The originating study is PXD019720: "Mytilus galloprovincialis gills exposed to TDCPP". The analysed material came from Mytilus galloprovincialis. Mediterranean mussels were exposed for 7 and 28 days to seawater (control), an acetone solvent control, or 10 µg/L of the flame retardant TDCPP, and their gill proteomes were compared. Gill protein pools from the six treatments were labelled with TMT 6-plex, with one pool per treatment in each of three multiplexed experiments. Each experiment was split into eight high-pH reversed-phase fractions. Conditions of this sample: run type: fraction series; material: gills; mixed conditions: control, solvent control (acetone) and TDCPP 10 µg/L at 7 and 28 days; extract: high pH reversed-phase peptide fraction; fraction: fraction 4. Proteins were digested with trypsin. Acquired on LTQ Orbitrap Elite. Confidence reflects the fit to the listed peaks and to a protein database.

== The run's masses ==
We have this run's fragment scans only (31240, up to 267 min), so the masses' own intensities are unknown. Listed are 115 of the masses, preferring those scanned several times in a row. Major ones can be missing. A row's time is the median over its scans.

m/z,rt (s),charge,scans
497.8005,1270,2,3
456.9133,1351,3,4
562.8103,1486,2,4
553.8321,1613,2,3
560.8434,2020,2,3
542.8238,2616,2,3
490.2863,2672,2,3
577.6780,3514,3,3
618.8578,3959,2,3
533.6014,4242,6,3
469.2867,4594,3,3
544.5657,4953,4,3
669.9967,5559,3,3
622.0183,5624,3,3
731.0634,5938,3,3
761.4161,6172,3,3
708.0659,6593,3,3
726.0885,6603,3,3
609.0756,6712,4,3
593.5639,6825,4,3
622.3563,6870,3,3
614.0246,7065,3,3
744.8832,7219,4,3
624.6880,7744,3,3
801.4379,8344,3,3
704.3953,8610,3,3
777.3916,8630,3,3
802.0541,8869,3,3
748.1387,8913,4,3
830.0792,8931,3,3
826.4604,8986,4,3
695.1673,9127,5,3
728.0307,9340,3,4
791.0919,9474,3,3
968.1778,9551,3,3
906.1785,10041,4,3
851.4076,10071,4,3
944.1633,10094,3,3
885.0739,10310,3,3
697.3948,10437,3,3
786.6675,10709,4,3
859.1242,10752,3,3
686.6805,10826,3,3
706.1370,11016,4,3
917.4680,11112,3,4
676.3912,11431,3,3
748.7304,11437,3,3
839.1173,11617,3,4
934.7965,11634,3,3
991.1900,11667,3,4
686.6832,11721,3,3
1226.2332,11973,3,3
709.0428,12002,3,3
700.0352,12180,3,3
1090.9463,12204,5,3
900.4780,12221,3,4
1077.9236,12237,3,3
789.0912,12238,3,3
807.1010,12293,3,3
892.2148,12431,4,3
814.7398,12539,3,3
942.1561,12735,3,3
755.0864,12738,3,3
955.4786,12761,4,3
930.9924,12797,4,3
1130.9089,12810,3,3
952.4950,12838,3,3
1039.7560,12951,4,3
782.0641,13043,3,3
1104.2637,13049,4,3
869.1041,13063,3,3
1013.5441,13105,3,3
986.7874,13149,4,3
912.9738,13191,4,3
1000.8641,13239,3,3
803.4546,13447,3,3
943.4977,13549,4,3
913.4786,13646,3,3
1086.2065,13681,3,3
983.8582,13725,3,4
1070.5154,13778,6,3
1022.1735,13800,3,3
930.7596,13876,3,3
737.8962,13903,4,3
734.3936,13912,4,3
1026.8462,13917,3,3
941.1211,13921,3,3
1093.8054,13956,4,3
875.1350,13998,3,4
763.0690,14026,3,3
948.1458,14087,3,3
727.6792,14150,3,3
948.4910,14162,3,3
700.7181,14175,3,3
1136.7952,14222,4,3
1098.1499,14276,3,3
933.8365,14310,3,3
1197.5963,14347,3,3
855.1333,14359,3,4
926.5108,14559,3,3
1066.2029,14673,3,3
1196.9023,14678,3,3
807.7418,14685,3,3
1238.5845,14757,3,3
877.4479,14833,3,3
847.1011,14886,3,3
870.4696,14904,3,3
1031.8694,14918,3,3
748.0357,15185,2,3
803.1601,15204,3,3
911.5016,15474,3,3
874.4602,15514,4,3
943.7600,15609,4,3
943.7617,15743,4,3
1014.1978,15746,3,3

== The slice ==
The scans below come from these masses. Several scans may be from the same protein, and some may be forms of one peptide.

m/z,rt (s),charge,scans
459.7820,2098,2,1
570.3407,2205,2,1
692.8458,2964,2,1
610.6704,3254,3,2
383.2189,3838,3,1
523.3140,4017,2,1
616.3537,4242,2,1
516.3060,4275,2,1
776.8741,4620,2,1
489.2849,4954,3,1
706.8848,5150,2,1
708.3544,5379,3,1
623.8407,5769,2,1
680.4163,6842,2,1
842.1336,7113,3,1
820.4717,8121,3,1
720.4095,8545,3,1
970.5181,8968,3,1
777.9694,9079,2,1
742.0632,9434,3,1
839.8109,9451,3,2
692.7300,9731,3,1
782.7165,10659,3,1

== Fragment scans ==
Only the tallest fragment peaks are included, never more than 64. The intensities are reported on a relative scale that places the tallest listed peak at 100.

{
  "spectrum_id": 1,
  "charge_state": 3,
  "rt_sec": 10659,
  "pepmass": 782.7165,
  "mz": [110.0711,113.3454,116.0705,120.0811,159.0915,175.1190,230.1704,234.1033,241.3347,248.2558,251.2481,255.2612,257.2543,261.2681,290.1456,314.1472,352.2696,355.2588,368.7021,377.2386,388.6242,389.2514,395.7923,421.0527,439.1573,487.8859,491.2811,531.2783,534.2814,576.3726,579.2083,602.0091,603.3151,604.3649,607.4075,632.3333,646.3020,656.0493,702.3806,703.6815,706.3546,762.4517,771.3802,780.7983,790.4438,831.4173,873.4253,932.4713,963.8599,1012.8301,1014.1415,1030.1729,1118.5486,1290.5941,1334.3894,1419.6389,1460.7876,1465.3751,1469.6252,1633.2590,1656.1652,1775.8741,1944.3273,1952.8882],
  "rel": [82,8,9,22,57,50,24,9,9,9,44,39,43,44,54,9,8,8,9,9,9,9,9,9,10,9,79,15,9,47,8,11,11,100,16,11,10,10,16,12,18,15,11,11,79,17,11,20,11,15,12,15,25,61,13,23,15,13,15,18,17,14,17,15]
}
Possible peptides:
* [+229.1629]-FNIWHEGDWTEVVVDDR 0.99
Source protein: Calpain, invertebrate (MGAL_10B085742, A0A8B6BV54)
Labelled peaks: 110.0711 imm(H) | 120.0811 imm(F) | 159.0915 imm(W) | 175.1190 y1 | 230.1704 intact tag | 290.1456 y2 | 377.2386 b1 | 439.1573 internal HEGD | 491.2811 b2 | 576.3726 a3 | 603.3151 y5 | 604.3649 b3 | 702.3806 y6 | 762.4517 a4 | 790.4438 b4 | 831.4173 y7 | 932.4713 y8 | 1118.5486 y9 | 1290.5941 y11 | 1419.6389 y12 | 1952.8882 y16-NH3

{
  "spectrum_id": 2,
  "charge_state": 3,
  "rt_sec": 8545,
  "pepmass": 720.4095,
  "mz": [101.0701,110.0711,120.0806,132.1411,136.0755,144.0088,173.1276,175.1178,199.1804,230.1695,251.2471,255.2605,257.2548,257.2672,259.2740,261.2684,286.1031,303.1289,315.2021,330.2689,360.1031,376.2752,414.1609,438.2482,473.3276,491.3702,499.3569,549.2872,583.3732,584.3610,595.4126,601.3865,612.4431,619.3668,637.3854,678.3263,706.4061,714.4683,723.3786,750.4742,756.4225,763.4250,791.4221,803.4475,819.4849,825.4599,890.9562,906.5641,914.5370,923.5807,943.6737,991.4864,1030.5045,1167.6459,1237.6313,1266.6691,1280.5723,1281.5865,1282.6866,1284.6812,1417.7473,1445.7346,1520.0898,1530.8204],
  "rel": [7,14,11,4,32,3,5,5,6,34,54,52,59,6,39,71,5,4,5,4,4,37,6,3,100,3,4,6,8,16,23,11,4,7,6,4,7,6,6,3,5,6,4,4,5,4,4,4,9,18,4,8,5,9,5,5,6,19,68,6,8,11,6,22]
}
Possible peptides:
* [+229.1629]-IRLPVDEDDYLQPK[+229.1629] 0.99
Source protein: Receptor protein-tyrosine kinase (MGAL_10B061087, A0A8B6FI21)
Labelled peaks: 101.0701 imm(Q) | 136.0755 imm(Y) | 230.1695 intact tag | 360.1031 internal DED | 376.2752 y1 | 473.3276 y2 | 499.3569 b2 | 583.3732 y3-H2O | 584.3610 y3-NH3 | 595.4126 b3-NH3 | 601.3865 y3 | 612.4431 b3 | 714.4683 y4 | 723.3786 b10(2+) | 906.5641 b6-NH3 | 923.5807 b6 | 1167.6459 b8 | 1282.6866 b9 | 1417.7473 a10 | 1445.7346 b10

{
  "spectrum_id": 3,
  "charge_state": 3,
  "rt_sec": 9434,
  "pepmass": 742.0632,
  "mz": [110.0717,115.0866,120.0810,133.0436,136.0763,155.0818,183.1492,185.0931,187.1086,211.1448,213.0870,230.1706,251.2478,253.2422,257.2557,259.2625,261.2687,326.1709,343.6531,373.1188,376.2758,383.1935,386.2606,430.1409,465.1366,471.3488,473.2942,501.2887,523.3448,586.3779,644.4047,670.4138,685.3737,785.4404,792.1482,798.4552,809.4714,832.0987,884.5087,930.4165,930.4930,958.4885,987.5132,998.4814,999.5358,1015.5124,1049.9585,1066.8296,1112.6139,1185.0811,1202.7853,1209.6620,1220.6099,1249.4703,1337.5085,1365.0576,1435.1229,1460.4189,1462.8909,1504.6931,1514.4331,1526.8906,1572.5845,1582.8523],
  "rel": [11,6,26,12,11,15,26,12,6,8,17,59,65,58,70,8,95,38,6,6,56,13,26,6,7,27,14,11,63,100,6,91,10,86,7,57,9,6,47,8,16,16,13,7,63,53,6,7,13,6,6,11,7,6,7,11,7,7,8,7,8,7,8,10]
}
Possible peptides:
* LK[+229.1629]DPDC[+57.0215]GPLDVDFFK[+229.1629] 0.99
Source protein: Calpain, invertebrate (MGAL_10B085742, A0A8B6BV54)
Labelled peaks: 120.0810 imm(F) | 133.0436 imm(C(cam)) | 155.0818 internal GP | 183.1492 internal PL-CO | 185.0931 internal DP-CO | 211.1448 internal PL | 213.0870 internal DP | 230.1706 intact tag | 326.1709 internal PLD | 373.1188 internal PDC[+57.0215] | 376.2758 y1 | 383.1935 internal GPLD | 430.1409 internal PDC[+57.0215]G | 471.3488 b2 | 473.2942 internal K[+229.1629]D | 523.3448 y2 | 586.3779 b3 | 670.4138 y3 | 685.3737 internal K[+229.1629]DPD | 785.4404 y4 | 798.4552 b5 | 884.5087 y5 | 930.4930 a6 | 958.4885 b6 | 987.5132 a7 | 998.4814 b7-NH3 | 999.5358 y6 | 1015.5124 b7 | 1112.6139 y7 | 1209.6620 y8

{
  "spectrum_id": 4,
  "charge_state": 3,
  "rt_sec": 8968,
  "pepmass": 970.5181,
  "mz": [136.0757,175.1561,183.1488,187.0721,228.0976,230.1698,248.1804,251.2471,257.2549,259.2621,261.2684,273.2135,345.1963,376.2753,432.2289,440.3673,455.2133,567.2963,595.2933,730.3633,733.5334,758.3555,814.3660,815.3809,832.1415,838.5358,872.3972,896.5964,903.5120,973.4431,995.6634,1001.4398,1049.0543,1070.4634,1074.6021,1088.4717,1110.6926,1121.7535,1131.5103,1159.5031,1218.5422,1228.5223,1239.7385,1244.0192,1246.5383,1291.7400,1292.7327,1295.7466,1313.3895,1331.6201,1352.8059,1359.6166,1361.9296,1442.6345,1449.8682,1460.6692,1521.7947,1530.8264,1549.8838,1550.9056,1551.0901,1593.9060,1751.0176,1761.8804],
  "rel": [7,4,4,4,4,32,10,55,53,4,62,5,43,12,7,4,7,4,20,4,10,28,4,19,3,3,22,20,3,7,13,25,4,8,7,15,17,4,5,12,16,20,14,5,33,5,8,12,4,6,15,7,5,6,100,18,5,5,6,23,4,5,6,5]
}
Possible peptides:
* [+229.1629]-N[+0.9840]SYYGGESASITPLEDVYK[+229.1629]K[+229.1629] 0.99
Source protein: Rab GDP dissociation inhibitor (MGAL_10B006587, A0A8B6BG90)
Labelled peaks: 136.0757 imm(Y) | 187.0721 internal GE | 230.1698 intact tag | 345.1963 b1 | 376.2753 y1 | 432.2289 b2 | 455.2133 internal PLED | 567.2963 a3 | 595.2933 b3 | 730.3633 a4 | 733.5334 y2 | 758.3555 b4 | 815.3809 b5 | 872.3972 b6 | 896.5964 y3 | 973.4431 a7 | 995.6634 y4 | 1001.4398 b7 | 1070.4634 b8-H2O | 1088.4717 b8 | 1110.6926 y5 | 1131.5103 a9 | 1159.5031 b9 | 1218.5422 a10 | 1228.5223 b10-H2O | 1239.7385 y6 | 1246.5383 b10 | 1352.8059 y7 | 1359.6166 b11 | 1449.8682 y8 | 1460.6692 b12 | 1550.9056 y9 | 1751.0176 y11

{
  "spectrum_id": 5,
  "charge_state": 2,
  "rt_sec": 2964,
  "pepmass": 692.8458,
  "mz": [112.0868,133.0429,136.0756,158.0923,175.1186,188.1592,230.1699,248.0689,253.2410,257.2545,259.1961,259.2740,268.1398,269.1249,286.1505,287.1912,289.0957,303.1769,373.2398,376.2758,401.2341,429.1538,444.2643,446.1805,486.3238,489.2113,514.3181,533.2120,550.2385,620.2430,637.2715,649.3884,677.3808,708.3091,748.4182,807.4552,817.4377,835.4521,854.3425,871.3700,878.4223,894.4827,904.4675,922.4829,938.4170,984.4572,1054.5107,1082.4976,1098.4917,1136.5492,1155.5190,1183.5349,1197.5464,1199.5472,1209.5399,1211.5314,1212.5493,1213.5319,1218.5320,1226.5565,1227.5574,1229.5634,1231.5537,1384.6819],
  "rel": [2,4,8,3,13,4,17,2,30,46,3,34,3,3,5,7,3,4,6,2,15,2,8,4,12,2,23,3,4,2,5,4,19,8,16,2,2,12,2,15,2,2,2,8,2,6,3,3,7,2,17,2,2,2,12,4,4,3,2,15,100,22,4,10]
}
Possible peptides:
* [+229.1629]-GNIYASSC[+57.0215]QR 0.99
Source protein: Uncharacterized protein (MGAL_10B087800, A0A8B6HRU8)
Labelled peaks: 112.0868 imm(R-NH3) | 133.0429 imm(C(cam)) | 136.0756 imm(Y) | 158.0923 y1-NH3 | 175.1186 y1 | 230.1699 intact tag | 259.1961 a1 | 286.1505 y2-NH3 | 287.1912 b1 | 303.1769 y2 | 373.2398 a2 | 401.2341 b2 | 446.1805 y3-NH3 | 486.3238 a3 | 514.3181 b3 | 533.2120 y4-NH3 | 550.2385 y4 | 620.2430 y5-NH3 | 637.2715 y5 | 649.3884 a4 | 677.3808 b4 | 708.3091 y6 | 748.4182 b5 | 807.4552 a6 | 817.4377 b6-H2O | 835.4521 b6 | 854.3425 y7-NH3 | 871.3700 y7 | 894.4827 a7 | 904.4675 b7-H2O | 922.4829 b7 | 984.4572 y8 | 1098.4917 y9 | 1384.6819 parent

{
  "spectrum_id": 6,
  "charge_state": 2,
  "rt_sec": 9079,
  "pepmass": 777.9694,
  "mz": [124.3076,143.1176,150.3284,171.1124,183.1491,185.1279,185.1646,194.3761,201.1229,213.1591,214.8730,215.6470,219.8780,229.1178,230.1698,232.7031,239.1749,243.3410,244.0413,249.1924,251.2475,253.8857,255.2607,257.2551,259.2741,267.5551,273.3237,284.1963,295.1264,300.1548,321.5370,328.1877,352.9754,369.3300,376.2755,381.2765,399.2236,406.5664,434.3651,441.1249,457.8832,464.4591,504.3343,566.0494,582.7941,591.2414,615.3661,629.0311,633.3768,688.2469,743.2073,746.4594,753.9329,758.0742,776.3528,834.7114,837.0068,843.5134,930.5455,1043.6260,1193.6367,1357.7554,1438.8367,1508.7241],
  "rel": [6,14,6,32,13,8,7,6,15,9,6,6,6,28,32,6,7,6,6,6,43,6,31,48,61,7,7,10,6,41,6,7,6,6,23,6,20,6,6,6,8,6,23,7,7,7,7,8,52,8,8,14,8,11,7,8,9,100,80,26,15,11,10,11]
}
Possible peptides:
* VALDLISPIEQK[+229.1629] 0.99
Source protein: Rab GDP dissociation inhibitor (MGAL_10B006587, A0A8B6BG90)
Labelled peaks: 143.1176 a2 | 171.1124 b2 | 185.1279 internal AL | 201.1229 internal IS | 229.1178 internal LD | 230.1698 intact tag | 284.1963 b3 | 300.1548 internal ALD | 376.2755 y1 | 399.2236 b4 | 504.3343 y2 | 615.3661 y3-H2O | 633.3768 y3 | 746.4594 y4 | 843.5134 y5 | 930.5455 y6 | 1043.6260 y7 | 1438.8367 y11-NH3

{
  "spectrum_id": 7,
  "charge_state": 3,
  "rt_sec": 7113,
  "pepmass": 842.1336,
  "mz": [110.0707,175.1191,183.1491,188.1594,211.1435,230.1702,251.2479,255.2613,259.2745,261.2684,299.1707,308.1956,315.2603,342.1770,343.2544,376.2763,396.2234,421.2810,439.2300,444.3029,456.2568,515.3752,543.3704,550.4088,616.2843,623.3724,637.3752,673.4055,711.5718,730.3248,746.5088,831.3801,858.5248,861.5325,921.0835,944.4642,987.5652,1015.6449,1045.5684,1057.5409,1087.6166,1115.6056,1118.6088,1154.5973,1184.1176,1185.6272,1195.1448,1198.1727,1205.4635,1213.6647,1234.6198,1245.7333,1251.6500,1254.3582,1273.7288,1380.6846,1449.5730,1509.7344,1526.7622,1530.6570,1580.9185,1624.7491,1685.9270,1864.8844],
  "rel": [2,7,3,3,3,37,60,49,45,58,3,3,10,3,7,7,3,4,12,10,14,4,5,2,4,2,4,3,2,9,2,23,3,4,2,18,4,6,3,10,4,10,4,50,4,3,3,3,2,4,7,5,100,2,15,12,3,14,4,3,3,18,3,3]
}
Possible peptides:
* [+229.1629]-ITVK[+229.1629]DEEPPIITNC[+57.0215]PPSR 0.99
Source protein: Uncharacterized protein (MGAL_10B087800, A0A8B6HRU8)
Labelled peaks: 175.1191 y1 | 183.1491 internal PI-CO | 211.1435 internal PI | 230.1702 intact tag | 308.1956 internal PPI | 315.2603 a1 | 342.1770 y3-NH3 | 343.2544 b1 | 421.2810 internal PPII | 439.2300 y4-NH3 | 444.3029 b2 | 456.2568 y4 | 515.3752 a3 | 543.3704 b3 | 616.2843 y5 | 637.3752 b7(2+) | 673.4055 internal TVK[+229.1629]D | 730.3248 y6 | 831.3801 y7 | 944.4642 y8 | 1015.6449 b5 | 1057.5409 y9 | 1154.5973 y10 | 1234.6198 y11-NH3 | 1251.6500 y11 | 1273.7288 b7 | 1380.6846 y12 | 1509.7344 y13 | 1580.9185 b10 | 1624.7491 y14

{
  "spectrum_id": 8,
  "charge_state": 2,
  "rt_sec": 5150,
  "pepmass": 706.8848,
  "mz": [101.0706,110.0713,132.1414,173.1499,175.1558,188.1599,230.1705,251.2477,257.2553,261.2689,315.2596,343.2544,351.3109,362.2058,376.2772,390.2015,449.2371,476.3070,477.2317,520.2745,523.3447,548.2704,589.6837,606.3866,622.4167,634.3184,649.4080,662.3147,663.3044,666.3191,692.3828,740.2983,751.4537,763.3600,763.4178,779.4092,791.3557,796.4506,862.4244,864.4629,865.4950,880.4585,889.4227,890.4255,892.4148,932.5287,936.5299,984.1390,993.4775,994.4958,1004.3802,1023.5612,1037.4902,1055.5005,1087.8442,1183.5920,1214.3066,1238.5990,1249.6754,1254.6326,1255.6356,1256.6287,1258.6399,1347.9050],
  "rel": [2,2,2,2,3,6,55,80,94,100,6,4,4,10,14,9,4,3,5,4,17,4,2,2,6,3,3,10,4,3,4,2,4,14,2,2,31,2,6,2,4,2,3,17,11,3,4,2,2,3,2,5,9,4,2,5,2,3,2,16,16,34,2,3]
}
Possible peptides:
* [+229.1629]-C[+57.0215]SANEVFK[+229.1629] 0.99
Source protein: Uncharacterized protein (MGAL_10B087800, A0A8B6HRU8)
Labelled peaks: 230.1705 intact tag | 362.2058 a1 | 376.2772 y1 | 390.2015 b1 | 449.2371 a2 | 477.2317 b2 | 520.2745 a3 | 523.3447 y2 | 548.2704 b3 | 622.4167 y3 | 634.3184 a4 | 662.3147 b4 | 751.4537 y4 | 763.3600 a5 | 791.3557 b5 | 862.4244 a6 | 865.4950 y5 | 890.4255 b6 | 936.5299 y6 | 1023.5612 y7 | 1037.4902 b7

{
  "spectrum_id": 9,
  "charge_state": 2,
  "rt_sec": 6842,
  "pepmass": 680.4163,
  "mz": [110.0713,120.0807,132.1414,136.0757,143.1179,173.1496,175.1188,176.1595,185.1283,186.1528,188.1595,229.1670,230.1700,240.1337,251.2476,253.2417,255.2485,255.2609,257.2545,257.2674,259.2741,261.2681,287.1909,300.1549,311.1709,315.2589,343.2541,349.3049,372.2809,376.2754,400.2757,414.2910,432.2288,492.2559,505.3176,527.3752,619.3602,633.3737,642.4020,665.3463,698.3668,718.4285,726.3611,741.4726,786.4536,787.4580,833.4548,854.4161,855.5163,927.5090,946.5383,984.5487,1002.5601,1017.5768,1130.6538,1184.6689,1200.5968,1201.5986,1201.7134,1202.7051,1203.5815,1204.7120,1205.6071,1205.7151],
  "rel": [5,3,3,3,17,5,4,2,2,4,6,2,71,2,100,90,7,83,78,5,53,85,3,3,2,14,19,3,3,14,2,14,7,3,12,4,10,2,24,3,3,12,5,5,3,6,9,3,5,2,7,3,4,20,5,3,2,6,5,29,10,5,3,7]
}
Possible peptides:
* [+229.1629]-IALDVNEK[+229.1629] 0.99
Source protein: EF-hand domain-containing protein (MGAL_10B081051, A0A8B6GHX8)
Labelled peaks: 230.1700 intact tag | 315.2589 a1 | 343.2541 b1 | 376.2754 y1 | 414.2910 b2 | 505.3176 y2 | 527.3752 b3 | 619.3602 y3 | 642.4020 b4 | 718.4285 y4 | 741.4726 b5 | 833.4548 y5 | 855.5163 b6 | 946.5383 y6 | 984.5487 b7 | 1017.5768 y7

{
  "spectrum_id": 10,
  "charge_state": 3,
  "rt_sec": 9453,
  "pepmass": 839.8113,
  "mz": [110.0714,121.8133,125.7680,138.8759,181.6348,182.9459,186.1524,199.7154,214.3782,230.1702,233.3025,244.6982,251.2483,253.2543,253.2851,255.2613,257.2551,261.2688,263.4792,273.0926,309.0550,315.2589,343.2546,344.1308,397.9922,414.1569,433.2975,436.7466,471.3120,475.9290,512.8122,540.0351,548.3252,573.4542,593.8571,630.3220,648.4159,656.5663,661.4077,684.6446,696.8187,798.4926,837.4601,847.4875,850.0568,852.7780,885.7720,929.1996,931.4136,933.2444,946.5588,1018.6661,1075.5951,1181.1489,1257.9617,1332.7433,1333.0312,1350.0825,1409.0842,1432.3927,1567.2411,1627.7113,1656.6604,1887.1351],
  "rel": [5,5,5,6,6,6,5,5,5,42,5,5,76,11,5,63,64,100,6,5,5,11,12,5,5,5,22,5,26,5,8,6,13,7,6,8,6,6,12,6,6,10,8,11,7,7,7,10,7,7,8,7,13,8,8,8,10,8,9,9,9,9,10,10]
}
Possible peptides:
* [+229.1629]-IQVIDDDGK[+229.1629]EVWLDGK[+229.1629] 0.99
Source protein: Myosin VII (MGAL_10B076755, A0A8B6H951)
Labelled peaks: 230.1702 intact tag | 315.2589 a1 | 343.2546 b1 | 433.2975 y2 | 471.3120 b2 | 548.3252 y3 | 661.4077 y4 | 798.4926 b5 | 847.4875 y5 | 946.5588 y6 | 1075.5951 y7

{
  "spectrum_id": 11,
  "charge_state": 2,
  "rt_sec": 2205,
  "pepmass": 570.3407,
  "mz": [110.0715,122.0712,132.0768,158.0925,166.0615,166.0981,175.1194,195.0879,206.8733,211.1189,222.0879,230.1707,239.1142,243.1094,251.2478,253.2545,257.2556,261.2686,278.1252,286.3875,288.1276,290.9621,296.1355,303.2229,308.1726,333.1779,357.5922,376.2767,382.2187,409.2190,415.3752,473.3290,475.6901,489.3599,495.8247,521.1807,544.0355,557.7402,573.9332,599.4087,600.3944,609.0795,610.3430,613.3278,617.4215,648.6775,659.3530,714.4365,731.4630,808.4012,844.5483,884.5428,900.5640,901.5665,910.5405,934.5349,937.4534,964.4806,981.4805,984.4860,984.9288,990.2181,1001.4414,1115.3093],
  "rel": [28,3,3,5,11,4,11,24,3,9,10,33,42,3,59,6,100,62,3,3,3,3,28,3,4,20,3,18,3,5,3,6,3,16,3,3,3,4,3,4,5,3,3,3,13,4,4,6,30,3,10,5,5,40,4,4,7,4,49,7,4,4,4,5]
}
Possible peptides:
* THGINQLK[+229.1629] 0.99
Source protein: Ribosomal protein L15 (MGAL_10B017926, A0A8B6GIJ9)
Labelled peaks: 110.0715 imm(H) | 211.1189 a2 | 230.1707 intact tag | 239.1142 b2 | 278.1252 b3-H2O | 296.1355 b3 | 308.1726 internal HGI | 376.2767 y1 | 409.2190 b4 | 489.3599 y2 | 599.4087 y3-H2O | 600.3944 y3-NH3 | 617.4215 y3 | 714.4365 y4-NH3 | 731.4630 y4 | 844.5483 y5 | 884.5428 y6-NH3 | 901.5665 y6

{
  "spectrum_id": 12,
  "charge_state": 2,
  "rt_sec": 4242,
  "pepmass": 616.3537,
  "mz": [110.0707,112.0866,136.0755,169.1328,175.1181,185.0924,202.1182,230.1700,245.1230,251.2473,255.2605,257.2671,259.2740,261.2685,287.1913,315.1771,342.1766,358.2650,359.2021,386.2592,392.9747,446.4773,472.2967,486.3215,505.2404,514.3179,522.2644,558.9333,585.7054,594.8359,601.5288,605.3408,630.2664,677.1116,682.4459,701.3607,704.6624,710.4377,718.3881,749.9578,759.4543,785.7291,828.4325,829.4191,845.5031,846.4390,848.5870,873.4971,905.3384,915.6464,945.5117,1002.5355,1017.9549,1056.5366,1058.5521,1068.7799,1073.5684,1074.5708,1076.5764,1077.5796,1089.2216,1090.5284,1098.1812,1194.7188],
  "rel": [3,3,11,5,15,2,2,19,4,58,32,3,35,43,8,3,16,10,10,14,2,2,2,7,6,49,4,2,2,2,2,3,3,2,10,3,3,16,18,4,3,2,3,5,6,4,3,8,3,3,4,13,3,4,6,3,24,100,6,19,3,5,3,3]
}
Possible peptides:
* [+229.1629]-GVQPVYPSR 0.99
Source protein: Uncharacterized protein (MGAL_10B087800, A0A8B6HRU8)
Labelled peaks: 112.0866 imm(R-NH3) | 136.0755 imm(Y) | 175.1181 y1 | 230.1700 intact tag | 245.1230 y2-NH3 | 287.1913 b1 | 342.1766 y3-NH3 | 358.2650 a2 | 359.2021 y3 | 386.2592 b2 | 486.3215 a3 | 505.2404 y4-NH3 | 514.3179 b3 | 522.2644 y4 | 682.4459 a5 | 701.3607 y6-NH3 | 710.4377 b5 | 718.3881 y6 | 828.4325 y7-H2O | 829.4191 y7-NH3 | 845.5031 a6 | 846.4390 y7 | 873.4971 b6 | 945.5117 y8

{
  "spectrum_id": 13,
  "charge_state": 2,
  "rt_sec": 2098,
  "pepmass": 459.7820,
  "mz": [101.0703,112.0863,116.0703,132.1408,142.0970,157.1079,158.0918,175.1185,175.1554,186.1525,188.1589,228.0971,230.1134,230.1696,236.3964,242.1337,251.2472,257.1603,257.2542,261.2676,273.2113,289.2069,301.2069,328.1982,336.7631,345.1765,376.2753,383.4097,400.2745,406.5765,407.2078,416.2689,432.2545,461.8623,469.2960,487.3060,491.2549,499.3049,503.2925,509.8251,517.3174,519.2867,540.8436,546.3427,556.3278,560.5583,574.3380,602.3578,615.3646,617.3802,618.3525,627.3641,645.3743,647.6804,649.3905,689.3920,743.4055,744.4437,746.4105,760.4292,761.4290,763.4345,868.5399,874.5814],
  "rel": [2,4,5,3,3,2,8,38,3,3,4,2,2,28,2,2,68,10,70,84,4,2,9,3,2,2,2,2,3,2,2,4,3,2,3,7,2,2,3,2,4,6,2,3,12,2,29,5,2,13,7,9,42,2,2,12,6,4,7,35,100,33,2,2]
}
Possible peptides:
* [+229.1629]-AVSSAVR 0.90
Source protein: fructose-bisphosphatase (MGAL_10B059174, A0A8B6FY69)
Labelled peaks: 112.0863 imm(R-NH3) | 157.1079 y1-H2O | 158.0918 y1-NH3 | 175.1185 y1 | 230.1696 intact tag | 257.1603 y2-NH3 | 273.2113 a1 | 301.2069 b1 | 328.1982 y3-NH3 | 345.1765 internal VSSA | 400.2745 b2 | 432.2545 y4 | 469.2960 b3-H2O | 487.3060 b3 | 519.2867 y5 | 546.3427 a4 | 556.3278 b4-H2O | 574.3380 b4 | 617.3802 a5 | 618.3525 y6 | 627.3641 b5-H2O | 645.3743 b5 | 744.4437 b6

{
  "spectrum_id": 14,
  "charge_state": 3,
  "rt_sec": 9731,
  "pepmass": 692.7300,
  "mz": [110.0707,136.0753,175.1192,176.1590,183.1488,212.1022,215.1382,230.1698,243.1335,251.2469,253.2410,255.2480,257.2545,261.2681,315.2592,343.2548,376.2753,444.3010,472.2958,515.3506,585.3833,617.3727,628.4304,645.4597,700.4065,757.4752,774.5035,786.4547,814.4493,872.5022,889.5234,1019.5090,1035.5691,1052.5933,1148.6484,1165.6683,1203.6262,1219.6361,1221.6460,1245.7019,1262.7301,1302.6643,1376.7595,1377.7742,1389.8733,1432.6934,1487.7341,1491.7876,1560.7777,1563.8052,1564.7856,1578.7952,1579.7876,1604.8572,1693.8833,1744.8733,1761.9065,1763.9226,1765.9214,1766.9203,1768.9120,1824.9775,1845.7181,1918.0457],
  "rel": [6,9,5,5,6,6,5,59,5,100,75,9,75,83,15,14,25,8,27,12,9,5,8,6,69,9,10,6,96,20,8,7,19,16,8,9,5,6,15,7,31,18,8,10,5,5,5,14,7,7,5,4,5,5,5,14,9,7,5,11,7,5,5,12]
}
Possible peptides:
* [+229.1629]-LELDNPLYDELRK[+229.1629] 0.99
Source protein: Tripeptidyl-peptidase 2 (MGAL_10B047648, A0A8B6H8W7)
Labelled peaks: 136.0753 imm(Y) | 212.1022 internal NP | 215.1382 internal EL-CO | 230.1698 intact tag | 243.1335 internal EL | 315.2592 a1 | 343.2548 b1 | 376.2753 y1 | 444.3010 a2 | 472.2958 b2 | 515.3506 y2-NH3 | 585.3833 b3 | 628.4304 y3-NH3 | 645.4597 y3 | 700.4065 b4 | 757.4752 y4-NH3 | 774.5035 y4 | 786.4547 a5 | 814.4493 b5 | 872.5022 y5-NH3 | 889.5234 y5 | 1035.5691 y6-NH3 | 1052.5933 y6 | 1148.6484 y7-NH3 | 1165.6683 y7 | 1245.7019 y8-NH3 | 1262.7301 y8 | 1302.6643 b9 | 1376.7595 y9 | 1377.7742 y9 13C | 1491.7876 y10 | 1604.8572 y11

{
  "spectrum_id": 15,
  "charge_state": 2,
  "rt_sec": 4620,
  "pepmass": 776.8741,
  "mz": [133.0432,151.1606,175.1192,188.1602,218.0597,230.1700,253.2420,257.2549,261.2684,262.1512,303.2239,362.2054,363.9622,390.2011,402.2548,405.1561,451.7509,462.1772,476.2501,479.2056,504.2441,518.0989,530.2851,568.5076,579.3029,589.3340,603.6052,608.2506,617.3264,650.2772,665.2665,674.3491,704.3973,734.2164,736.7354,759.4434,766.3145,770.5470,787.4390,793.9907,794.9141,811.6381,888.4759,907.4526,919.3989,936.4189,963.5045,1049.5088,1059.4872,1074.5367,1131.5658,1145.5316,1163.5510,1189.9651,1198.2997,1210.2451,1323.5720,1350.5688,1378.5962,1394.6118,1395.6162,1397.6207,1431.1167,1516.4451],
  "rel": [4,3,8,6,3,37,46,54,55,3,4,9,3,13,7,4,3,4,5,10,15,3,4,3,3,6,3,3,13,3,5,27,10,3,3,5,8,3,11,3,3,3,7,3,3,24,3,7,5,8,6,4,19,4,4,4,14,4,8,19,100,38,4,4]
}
Possible peptides:
* [+229.1629]-C[+57.0215]NLGLTGEGC[+57.0215]SR 0.99
Source protein: Uncharacterized protein (MGAL_10B087800, A0A8B6HRU8)
Labelled peaks: 133.0432 imm(C(cam)) | 175.1192 y1 | 230.1700 intact tag | 262.1512 y2 | 362.2054 a1 | 390.2011 b1 | 405.1561 y3-NH3 | 462.1772 y4-NH3 | 476.2501 a2 | 479.2056 y4 | 504.2441 b2 | 589.3340 a3 | 608.2506 y5 | 617.3264 b3 | 665.2665 y6 | 674.3491 b4 | 759.4434 a5 | 766.3145 y7 | 787.4390 b5 | 888.4759 b6 | 919.3989 y9-NH3 | 936.4189 y9 | 1049.5088 y10 | 1074.5367 b8 | 1131.5658 b9 | 1145.5316 y11-H2O | 1163.5510 y11

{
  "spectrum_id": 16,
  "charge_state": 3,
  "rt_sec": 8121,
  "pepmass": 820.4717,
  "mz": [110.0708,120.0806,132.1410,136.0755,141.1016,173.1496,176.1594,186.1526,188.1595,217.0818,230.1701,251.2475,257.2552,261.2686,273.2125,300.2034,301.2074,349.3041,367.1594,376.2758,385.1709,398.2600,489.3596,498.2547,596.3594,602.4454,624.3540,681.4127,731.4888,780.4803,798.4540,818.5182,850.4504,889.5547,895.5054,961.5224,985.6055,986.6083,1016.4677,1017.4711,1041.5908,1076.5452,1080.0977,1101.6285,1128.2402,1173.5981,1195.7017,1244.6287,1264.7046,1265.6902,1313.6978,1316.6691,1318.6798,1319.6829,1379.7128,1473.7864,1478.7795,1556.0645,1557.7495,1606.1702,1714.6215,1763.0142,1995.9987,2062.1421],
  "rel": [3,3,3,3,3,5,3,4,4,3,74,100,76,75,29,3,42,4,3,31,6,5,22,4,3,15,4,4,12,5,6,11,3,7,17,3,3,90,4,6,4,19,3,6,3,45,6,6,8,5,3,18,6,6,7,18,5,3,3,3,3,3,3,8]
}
Possible peptides:
* [+229.1629]-APPEK[+229.1629]VDYDPASEILK[+229.1629] 0.99
Source protein: thiopurine S-methyltransferase (MGAL_10B062599, A0A8B6DL36)
Labelled peaks: 136.0755 imm(Y) | 230.1701 intact tag | 273.2125 a1 | 301.2074 b1 | 376.2758 y1 | 385.1709 internal PASE | 398.2600 b2 | 489.3596 y2 | 498.2547 internal PASEI | 596.3594 a4 | 602.4454 y3 | 624.3540 b4 | 681.4127 internal PPEK[+229.1629] | 731.4888 y4 | 780.4803 internal PPEK[+229.1629]V | 798.4540 internal PEK[+229.1629]VD | 818.5182 y5 | 889.5547 y6 | 895.5054 internal PPEK[+229.1629]VD | 961.5224 internal PEK[+229.1629]VDY | 986.6083 y7 | 1080.0977 y15(2+) | 1101.6285 y8 | 1195.7017 b7 | 1264.7046 y9 | 1379.7128 y10 | 1473.7864 b9 | 1478.7795 y11 | 2062.1421 y14

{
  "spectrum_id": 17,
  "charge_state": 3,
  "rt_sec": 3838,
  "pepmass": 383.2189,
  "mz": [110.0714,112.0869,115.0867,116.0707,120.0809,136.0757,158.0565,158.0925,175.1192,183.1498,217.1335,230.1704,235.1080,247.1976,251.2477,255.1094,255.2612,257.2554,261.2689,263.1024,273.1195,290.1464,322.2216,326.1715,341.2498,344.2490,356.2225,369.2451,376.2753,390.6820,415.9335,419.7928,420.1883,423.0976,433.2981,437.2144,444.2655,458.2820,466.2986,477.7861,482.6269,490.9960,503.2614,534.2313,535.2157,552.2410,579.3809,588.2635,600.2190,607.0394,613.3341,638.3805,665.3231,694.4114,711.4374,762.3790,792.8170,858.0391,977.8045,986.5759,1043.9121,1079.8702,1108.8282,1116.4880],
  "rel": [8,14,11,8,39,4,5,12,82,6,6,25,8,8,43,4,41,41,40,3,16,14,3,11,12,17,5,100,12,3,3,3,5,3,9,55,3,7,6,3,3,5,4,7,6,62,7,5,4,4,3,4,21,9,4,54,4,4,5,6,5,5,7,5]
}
Possible peptides:
* [+229.1629]-RPLDFDR 0.99
Source protein: Myosin VII (MGAL_10B076755, A0A8B6H951)
Labelled peaks: 112.0869 imm(R-NH3) | 120.0809 imm(F) | 158.0925 y1-NH3 | 175.1192 y1 | 230.1704 intact tag | 235.1080 internal DF-CO | 263.1024 internal DF | 273.1195 y2-NH3 | 290.1464 y2 | 326.1715 internal PLD | 356.2225 b4(2+) | 420.1883 y3-NH3 | 437.2144 y3 | 466.2986 b2-NH3 | 534.2313 y4-H2O | 535.2157 y4-NH3 | 552.2410 y4 | 579.3809 b3-NH3 | 588.2635 internal PLDFD | 665.3231 y5 | 694.4114 b4-NH3 | 711.4374 b4 | 762.3790 y6

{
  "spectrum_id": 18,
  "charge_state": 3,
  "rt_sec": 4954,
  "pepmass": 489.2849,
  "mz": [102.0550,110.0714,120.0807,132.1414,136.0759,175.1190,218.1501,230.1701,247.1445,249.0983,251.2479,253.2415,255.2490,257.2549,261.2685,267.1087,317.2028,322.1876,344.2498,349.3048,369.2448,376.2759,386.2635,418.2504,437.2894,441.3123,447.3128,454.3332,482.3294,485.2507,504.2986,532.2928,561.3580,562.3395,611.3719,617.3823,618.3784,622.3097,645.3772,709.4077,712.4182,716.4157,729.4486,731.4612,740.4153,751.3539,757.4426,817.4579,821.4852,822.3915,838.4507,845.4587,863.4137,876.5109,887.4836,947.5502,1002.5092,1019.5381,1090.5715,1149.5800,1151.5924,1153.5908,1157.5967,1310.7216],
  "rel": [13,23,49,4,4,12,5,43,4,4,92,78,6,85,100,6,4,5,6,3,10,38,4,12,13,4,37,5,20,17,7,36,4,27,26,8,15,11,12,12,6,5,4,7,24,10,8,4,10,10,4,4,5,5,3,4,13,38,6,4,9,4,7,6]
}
Possible peptides:
* [+229.1629]-RLEEFDAK[+229.1629] 0.99
Source protein: Tripeptidyl-peptidase 2 (MGAL_10B047648, A0A8B6H8W7)
Labelled peaks: 102.0550 imm(E) | 120.0807 imm(F) | 230.1701 intact tag | 376.2759 y1 | 447.3128 y2 | 482.3294 b2-NH3 | 562.3395 y3 | 611.3719 b3-NH3 | 709.4077 y4 | 729.4486 a4 | 740.4153 b4-NH3 | 757.4426 b4 | 838.4507 y5 | 887.4836 b5-NH3 | 1002.5092 b6-NH3 | 1019.5381 b6 | 1090.5715 b7

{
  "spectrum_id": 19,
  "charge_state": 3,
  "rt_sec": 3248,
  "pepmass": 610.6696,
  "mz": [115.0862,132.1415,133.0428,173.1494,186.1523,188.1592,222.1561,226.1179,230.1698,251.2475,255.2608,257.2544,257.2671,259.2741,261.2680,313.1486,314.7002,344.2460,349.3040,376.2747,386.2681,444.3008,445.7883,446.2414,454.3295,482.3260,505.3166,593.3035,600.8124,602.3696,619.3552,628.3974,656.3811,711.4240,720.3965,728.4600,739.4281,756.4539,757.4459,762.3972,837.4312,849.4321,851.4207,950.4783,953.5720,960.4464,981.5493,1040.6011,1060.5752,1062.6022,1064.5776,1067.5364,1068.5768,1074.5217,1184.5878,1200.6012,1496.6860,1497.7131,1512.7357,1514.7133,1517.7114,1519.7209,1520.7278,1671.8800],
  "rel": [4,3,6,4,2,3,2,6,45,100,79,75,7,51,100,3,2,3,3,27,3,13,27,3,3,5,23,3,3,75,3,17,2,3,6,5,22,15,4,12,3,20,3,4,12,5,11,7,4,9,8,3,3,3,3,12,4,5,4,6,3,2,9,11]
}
Possible peptides:
* [+229.1629]-RLEQPQSC[+57.0215]PEK[+229.1629] 0.99
Source protein: Tyrosine-protein kinase (MGAL_10B061518, A0A8B6GTZ4)
Labelled peaks: 133.0428 imm(C(cam)) | 230.1698 intact tag | 313.1486 internal PQS | 314.7002 b3(2+) | 376.2747 y1 | 386.2681 b1 | 482.3260 b2-NH3 | 505.3166 y2 | 602.3696 y3 | 628.3974 b3 | 728.4600 a4 | 739.4281 b4-NH3 | 756.4539 b4 | 762.3972 y4 | 849.4321 y5 | 1184.5878 y8-H2O

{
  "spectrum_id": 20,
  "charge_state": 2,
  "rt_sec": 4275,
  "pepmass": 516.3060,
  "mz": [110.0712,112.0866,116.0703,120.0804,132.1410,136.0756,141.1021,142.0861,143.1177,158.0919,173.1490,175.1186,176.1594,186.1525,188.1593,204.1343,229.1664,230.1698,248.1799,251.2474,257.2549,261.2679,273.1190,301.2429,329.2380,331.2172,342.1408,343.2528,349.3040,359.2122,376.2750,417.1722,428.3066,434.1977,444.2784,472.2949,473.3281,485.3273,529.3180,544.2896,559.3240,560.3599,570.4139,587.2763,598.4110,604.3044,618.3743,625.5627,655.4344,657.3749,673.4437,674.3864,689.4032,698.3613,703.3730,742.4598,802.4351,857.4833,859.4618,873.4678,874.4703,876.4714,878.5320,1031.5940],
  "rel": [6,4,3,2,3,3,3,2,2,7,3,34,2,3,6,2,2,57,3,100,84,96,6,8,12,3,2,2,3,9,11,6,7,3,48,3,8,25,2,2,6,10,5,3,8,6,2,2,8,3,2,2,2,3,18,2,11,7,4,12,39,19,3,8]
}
Possible peptides:
* [+229.1629]-VVGIGSDR 0.99
Source protein: MRH domain-containing protein (MGAL_10B020092, A0A8B6GV17)
Labelled peaks: 112.0866 imm(R-NH3) | 158.0919 y1-NH3 | 175.1186 y1 | 230.1698 intact tag | 273.1190 y2-NH3 | 301.2429 a1 | 329.2380 b1 | 417.1722 y4-NH3 | 428.3066 b2 | 434.1977 y4 | 485.3273 b3 | 570.4139 a4 | 587.2763 y6-NH3 | 598.4110 b4 | 604.3044 y6 | 655.4344 b5 | 703.3730 y7 | 742.4598 b6 | 857.4833 b7

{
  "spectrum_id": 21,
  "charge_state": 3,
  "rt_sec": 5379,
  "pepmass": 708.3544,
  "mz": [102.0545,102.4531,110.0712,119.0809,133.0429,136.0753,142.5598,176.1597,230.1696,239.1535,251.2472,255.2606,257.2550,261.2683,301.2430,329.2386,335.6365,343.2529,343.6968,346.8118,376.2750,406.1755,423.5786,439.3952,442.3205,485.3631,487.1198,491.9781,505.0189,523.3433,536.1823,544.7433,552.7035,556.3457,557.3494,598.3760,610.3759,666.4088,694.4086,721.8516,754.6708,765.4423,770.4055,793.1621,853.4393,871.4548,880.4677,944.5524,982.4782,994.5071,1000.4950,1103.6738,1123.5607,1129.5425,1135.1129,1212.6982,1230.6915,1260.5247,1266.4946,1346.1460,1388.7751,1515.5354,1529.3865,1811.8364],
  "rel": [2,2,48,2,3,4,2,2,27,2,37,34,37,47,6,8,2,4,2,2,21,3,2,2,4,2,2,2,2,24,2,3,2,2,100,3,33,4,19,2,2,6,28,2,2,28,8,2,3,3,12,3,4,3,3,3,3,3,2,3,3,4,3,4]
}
Possible peptides:
* [+229.1629]-VIDHADNEETC[+57.0215]SFK[+229.1629] 0.99
Source protein: Uncharacterized protein (MGAL_10B087800, A0A8B6HRU8)
Labelled peaks: 102.0545 imm(E) | 110.0712 imm(H) | 133.0429 imm(C(cam)) | 230.1696 intact tag | 301.2430 a1 | 329.2386 b1 | 376.2750 y1 | 442.3205 b2 | 523.3433 y2 | 557.3494 b3 | 610.3759 y3 | 666.4088 a4 | 694.4086 b4 | 765.4423 b5 | 770.4055 y4 | 853.4393 y5-H2O | 871.4548 y5 | 880.4677 b6 | 982.4782 y6-H2O | 994.5071 b7 | 1000.4950 y6 | 1123.5607 b8 | 1129.5425 y7

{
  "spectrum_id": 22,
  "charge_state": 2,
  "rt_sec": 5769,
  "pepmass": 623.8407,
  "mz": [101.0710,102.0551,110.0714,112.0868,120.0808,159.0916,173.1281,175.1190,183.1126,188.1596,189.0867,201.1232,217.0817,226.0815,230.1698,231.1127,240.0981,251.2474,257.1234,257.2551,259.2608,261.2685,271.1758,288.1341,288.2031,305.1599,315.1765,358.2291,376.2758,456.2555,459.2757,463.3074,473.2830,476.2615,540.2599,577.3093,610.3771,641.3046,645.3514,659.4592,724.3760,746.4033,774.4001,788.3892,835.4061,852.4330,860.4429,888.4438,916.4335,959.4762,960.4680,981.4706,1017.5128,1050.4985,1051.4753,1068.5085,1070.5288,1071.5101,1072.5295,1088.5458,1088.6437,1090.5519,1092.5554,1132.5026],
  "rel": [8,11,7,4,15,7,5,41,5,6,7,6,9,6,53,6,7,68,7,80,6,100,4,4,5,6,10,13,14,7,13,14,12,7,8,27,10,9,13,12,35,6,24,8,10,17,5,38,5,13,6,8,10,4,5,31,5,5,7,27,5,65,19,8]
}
Possible peptides:
* [+229.1629]-QTWENALR 0.99
Source protein: Uncharacterized protein (MGAL_10B087800, A0A8B6HRU8)
Labelled peaks: 101.0710 imm(Q) | 102.0551 imm(E) | 112.0868 imm(R-NH3) | 159.0916 imm(W) | 175.1190 y1 | 230.1698 intact tag | 271.1758 y2-NH3 | 288.2031 y2 | 358.2291 b1 | 456.2555 y4-NH3 | 459.2757 b2 | 473.2830 y4 | 645.3514 b3 | 746.4033 a4 | 774.4001 b4 | 860.4429 a5 | 888.4438 b5 | 959.4762 b6

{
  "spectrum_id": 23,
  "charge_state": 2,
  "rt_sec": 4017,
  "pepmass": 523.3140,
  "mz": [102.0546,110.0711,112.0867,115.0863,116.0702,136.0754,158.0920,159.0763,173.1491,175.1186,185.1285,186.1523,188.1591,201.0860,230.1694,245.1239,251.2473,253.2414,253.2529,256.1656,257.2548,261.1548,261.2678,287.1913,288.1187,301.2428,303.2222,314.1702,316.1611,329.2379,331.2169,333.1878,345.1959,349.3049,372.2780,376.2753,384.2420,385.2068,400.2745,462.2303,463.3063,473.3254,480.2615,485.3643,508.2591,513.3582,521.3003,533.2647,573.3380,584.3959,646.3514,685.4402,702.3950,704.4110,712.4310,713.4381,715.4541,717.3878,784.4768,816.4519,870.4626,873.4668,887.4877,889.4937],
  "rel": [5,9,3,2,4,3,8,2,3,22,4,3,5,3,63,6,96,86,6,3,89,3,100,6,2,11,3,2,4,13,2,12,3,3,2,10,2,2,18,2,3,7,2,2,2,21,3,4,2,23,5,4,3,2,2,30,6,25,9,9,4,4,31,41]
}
Possible peptides:
* [+229.1629]-VALAEASR 0.99
Source protein: Tripeptidyl-peptidase 2 (MGAL_10B047648, A0A8B6H8W7)
Labelled peaks: 102.0546 imm(E) | 112.0867 imm(R-NH3) | 158.0920 y1-NH3 | 175.1186 y1 | 230.1694 intact tag | 245.1239 y2-NH3 | 256.1656 internal ALA | 288.1187 internal EAS | 301.2428 a1 | 314.1702 internal LAE | 316.1611 y3-NH3 | 329.2379 b1 | 333.1878 y3 | 372.2780 a2 | 385.2068 internal ALAE | 400.2745 b2 | 462.2303 y4 | 485.3643 a3 | 513.3582 b3 | 533.2647 y5 | 584.3959 b4 | 646.3514 y6 | 685.4402 a5 | 713.4381 b5 | 717.3878 y7 | 784.4768 b6

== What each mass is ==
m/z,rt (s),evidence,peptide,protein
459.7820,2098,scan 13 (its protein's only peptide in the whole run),[+229.1629]-AVSSAVR,fructose-bisphosphatase (A0A8B6FY69) (rests on one peptide)
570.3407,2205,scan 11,THGINQLK[+229.1629],Ribosomal protein L15 (A0A8B6GIJ9)
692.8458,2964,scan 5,[+229.1629]-GNIYASSC[+57.0215]QR,Uncharacterized protein (A0A8B6HRU8)
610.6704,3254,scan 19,[+229.1629]-RLEQPQSC[+57.0215]PEK[+229.1629],Tyrosine-protein kinase (A0A8B6GTZ4)
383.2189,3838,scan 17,[+229.1629]-RPLDFDR,Myosin VII (A0A8B6H951)
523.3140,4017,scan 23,[+229.1629]-VALAEASR,Tripeptidyl-peptidase 2 (A0A8B6H8W7)
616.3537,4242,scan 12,[+229.1629]-GVQPVYPSR,Uncharacterized protein (A0A8B6HRU8)
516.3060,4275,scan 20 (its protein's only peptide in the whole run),[+229.1629]-VVGIGSDR,MRH domain-containing protein (A0A8B6GV17) (rests on one peptide)
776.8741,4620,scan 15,[+229.1629]-C[+57.0215]NLGLTGEGC[+57.0215]SR,Uncharacterized protein (A0A8B6HRU8)
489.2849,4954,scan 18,[+229.1629]-RLEEFDAK[+229.1629],Tripeptidyl-peptidase 2 (A0A8B6H8W7)
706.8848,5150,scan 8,[+229.1629]-C[+57.0215]SANEVFK[+229.1629],Uncharacterized protein (A0A8B6HRU8)
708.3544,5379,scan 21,[+229.1629]-VIDHADNEETC[+57.0215]SFK[+229.1629],Uncharacterized protein (A0A8B6HRU8)
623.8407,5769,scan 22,[+229.1629]-QTWENALR,Uncharacterized protein (A0A8B6HRU8)
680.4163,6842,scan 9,[+229.1629]-IALDVNEK[+229.1629],EF-hand domain-containing protein (A0A8B6GHX8)
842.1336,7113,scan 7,[+229.1629]-ITVK[+229.1629]DEEPPIITNC[+57.0215]PPSR,Uncharacterized protein (A0A8B6HRU8)
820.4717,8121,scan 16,[+229.1629]-APPEK[+229.1629]VDYDPASEILK[+229.1629],thiopurine S-methyltransferase (A0A8B6DL36)
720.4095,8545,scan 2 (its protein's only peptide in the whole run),[+229.1629]-IRLPVDEDDYLQPK[+229.1629],Receptor protein-tyrosine kinase (A0A8B6FI21) (rests on one peptide)
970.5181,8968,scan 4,[+229.1629]-N[+0.9840]SYYGGESASITPLEDVYK[+229.1629]K[+229.1629],Rab GDP dissociation inhibitor (A0A8B6BG90)
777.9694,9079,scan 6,VALDLISPIEQK[+229.1629],Rab GDP dissociation inhibitor (A0A8B6BG90)
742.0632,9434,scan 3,LK[+229.1629]DPDC[+57.0215]GPLDVDFFK[+229.1629],"Calpain, invertebrate (A0A8B6BV54)"
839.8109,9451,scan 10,[+229.1629]-IQVIDDDGK[+229.1629]EVWLDGK[+229.1629],Myosin VII (A0A8B6H951)
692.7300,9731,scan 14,[+229.1629]-LELDNPLYDELRK[+229.1629],Tripeptidyl-peptidase 2 (A0A8B6H8W7)
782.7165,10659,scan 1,[+229.1629]-FNIWHEGDWTEVVVDDR,"Calpain, invertebrate (A0A8B6BV54)"

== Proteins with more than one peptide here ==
- Scans 1 and 3: 2 peptides of Calpain, invertebrate (MGAL_10B085742, A0A8B6BV54). These scans cover residues 38-54 and 340-354 of its 410 residues.
- Scans 4 and 6: 2 peptides of Rab GDP dissociation inhibitor (MGAL_10B006587, A0A8B6BG90). These scans cover residues 36-55 and 367-378 of its 440 residues.
- Scans 5, 7, 8, 12, 15, 21 and 22: 7 peptides of Uncharacterized protein (MGAL_10B087800, A0A8B6HRU8). These scans cover residues 48-55, 1235-1266, 1607-1616, 2119-2126, 2433-2444 and 2648-2656 of its 2948 residues.
- Scans 10 and 17: 2 peptides of Myosin VII (MGAL_10B076755, A0A8B6H951). These scans cover residues 44-59 and 648-654 of its 2182 residues.
- Scans 14, 18 and 23: 3 peptides of Tripeptidyl-peptidase 2 (MGAL_10B047648, A0A8B6H8W7). These scans cover residues 143-158 and 1056-1068 of its 1266 residues.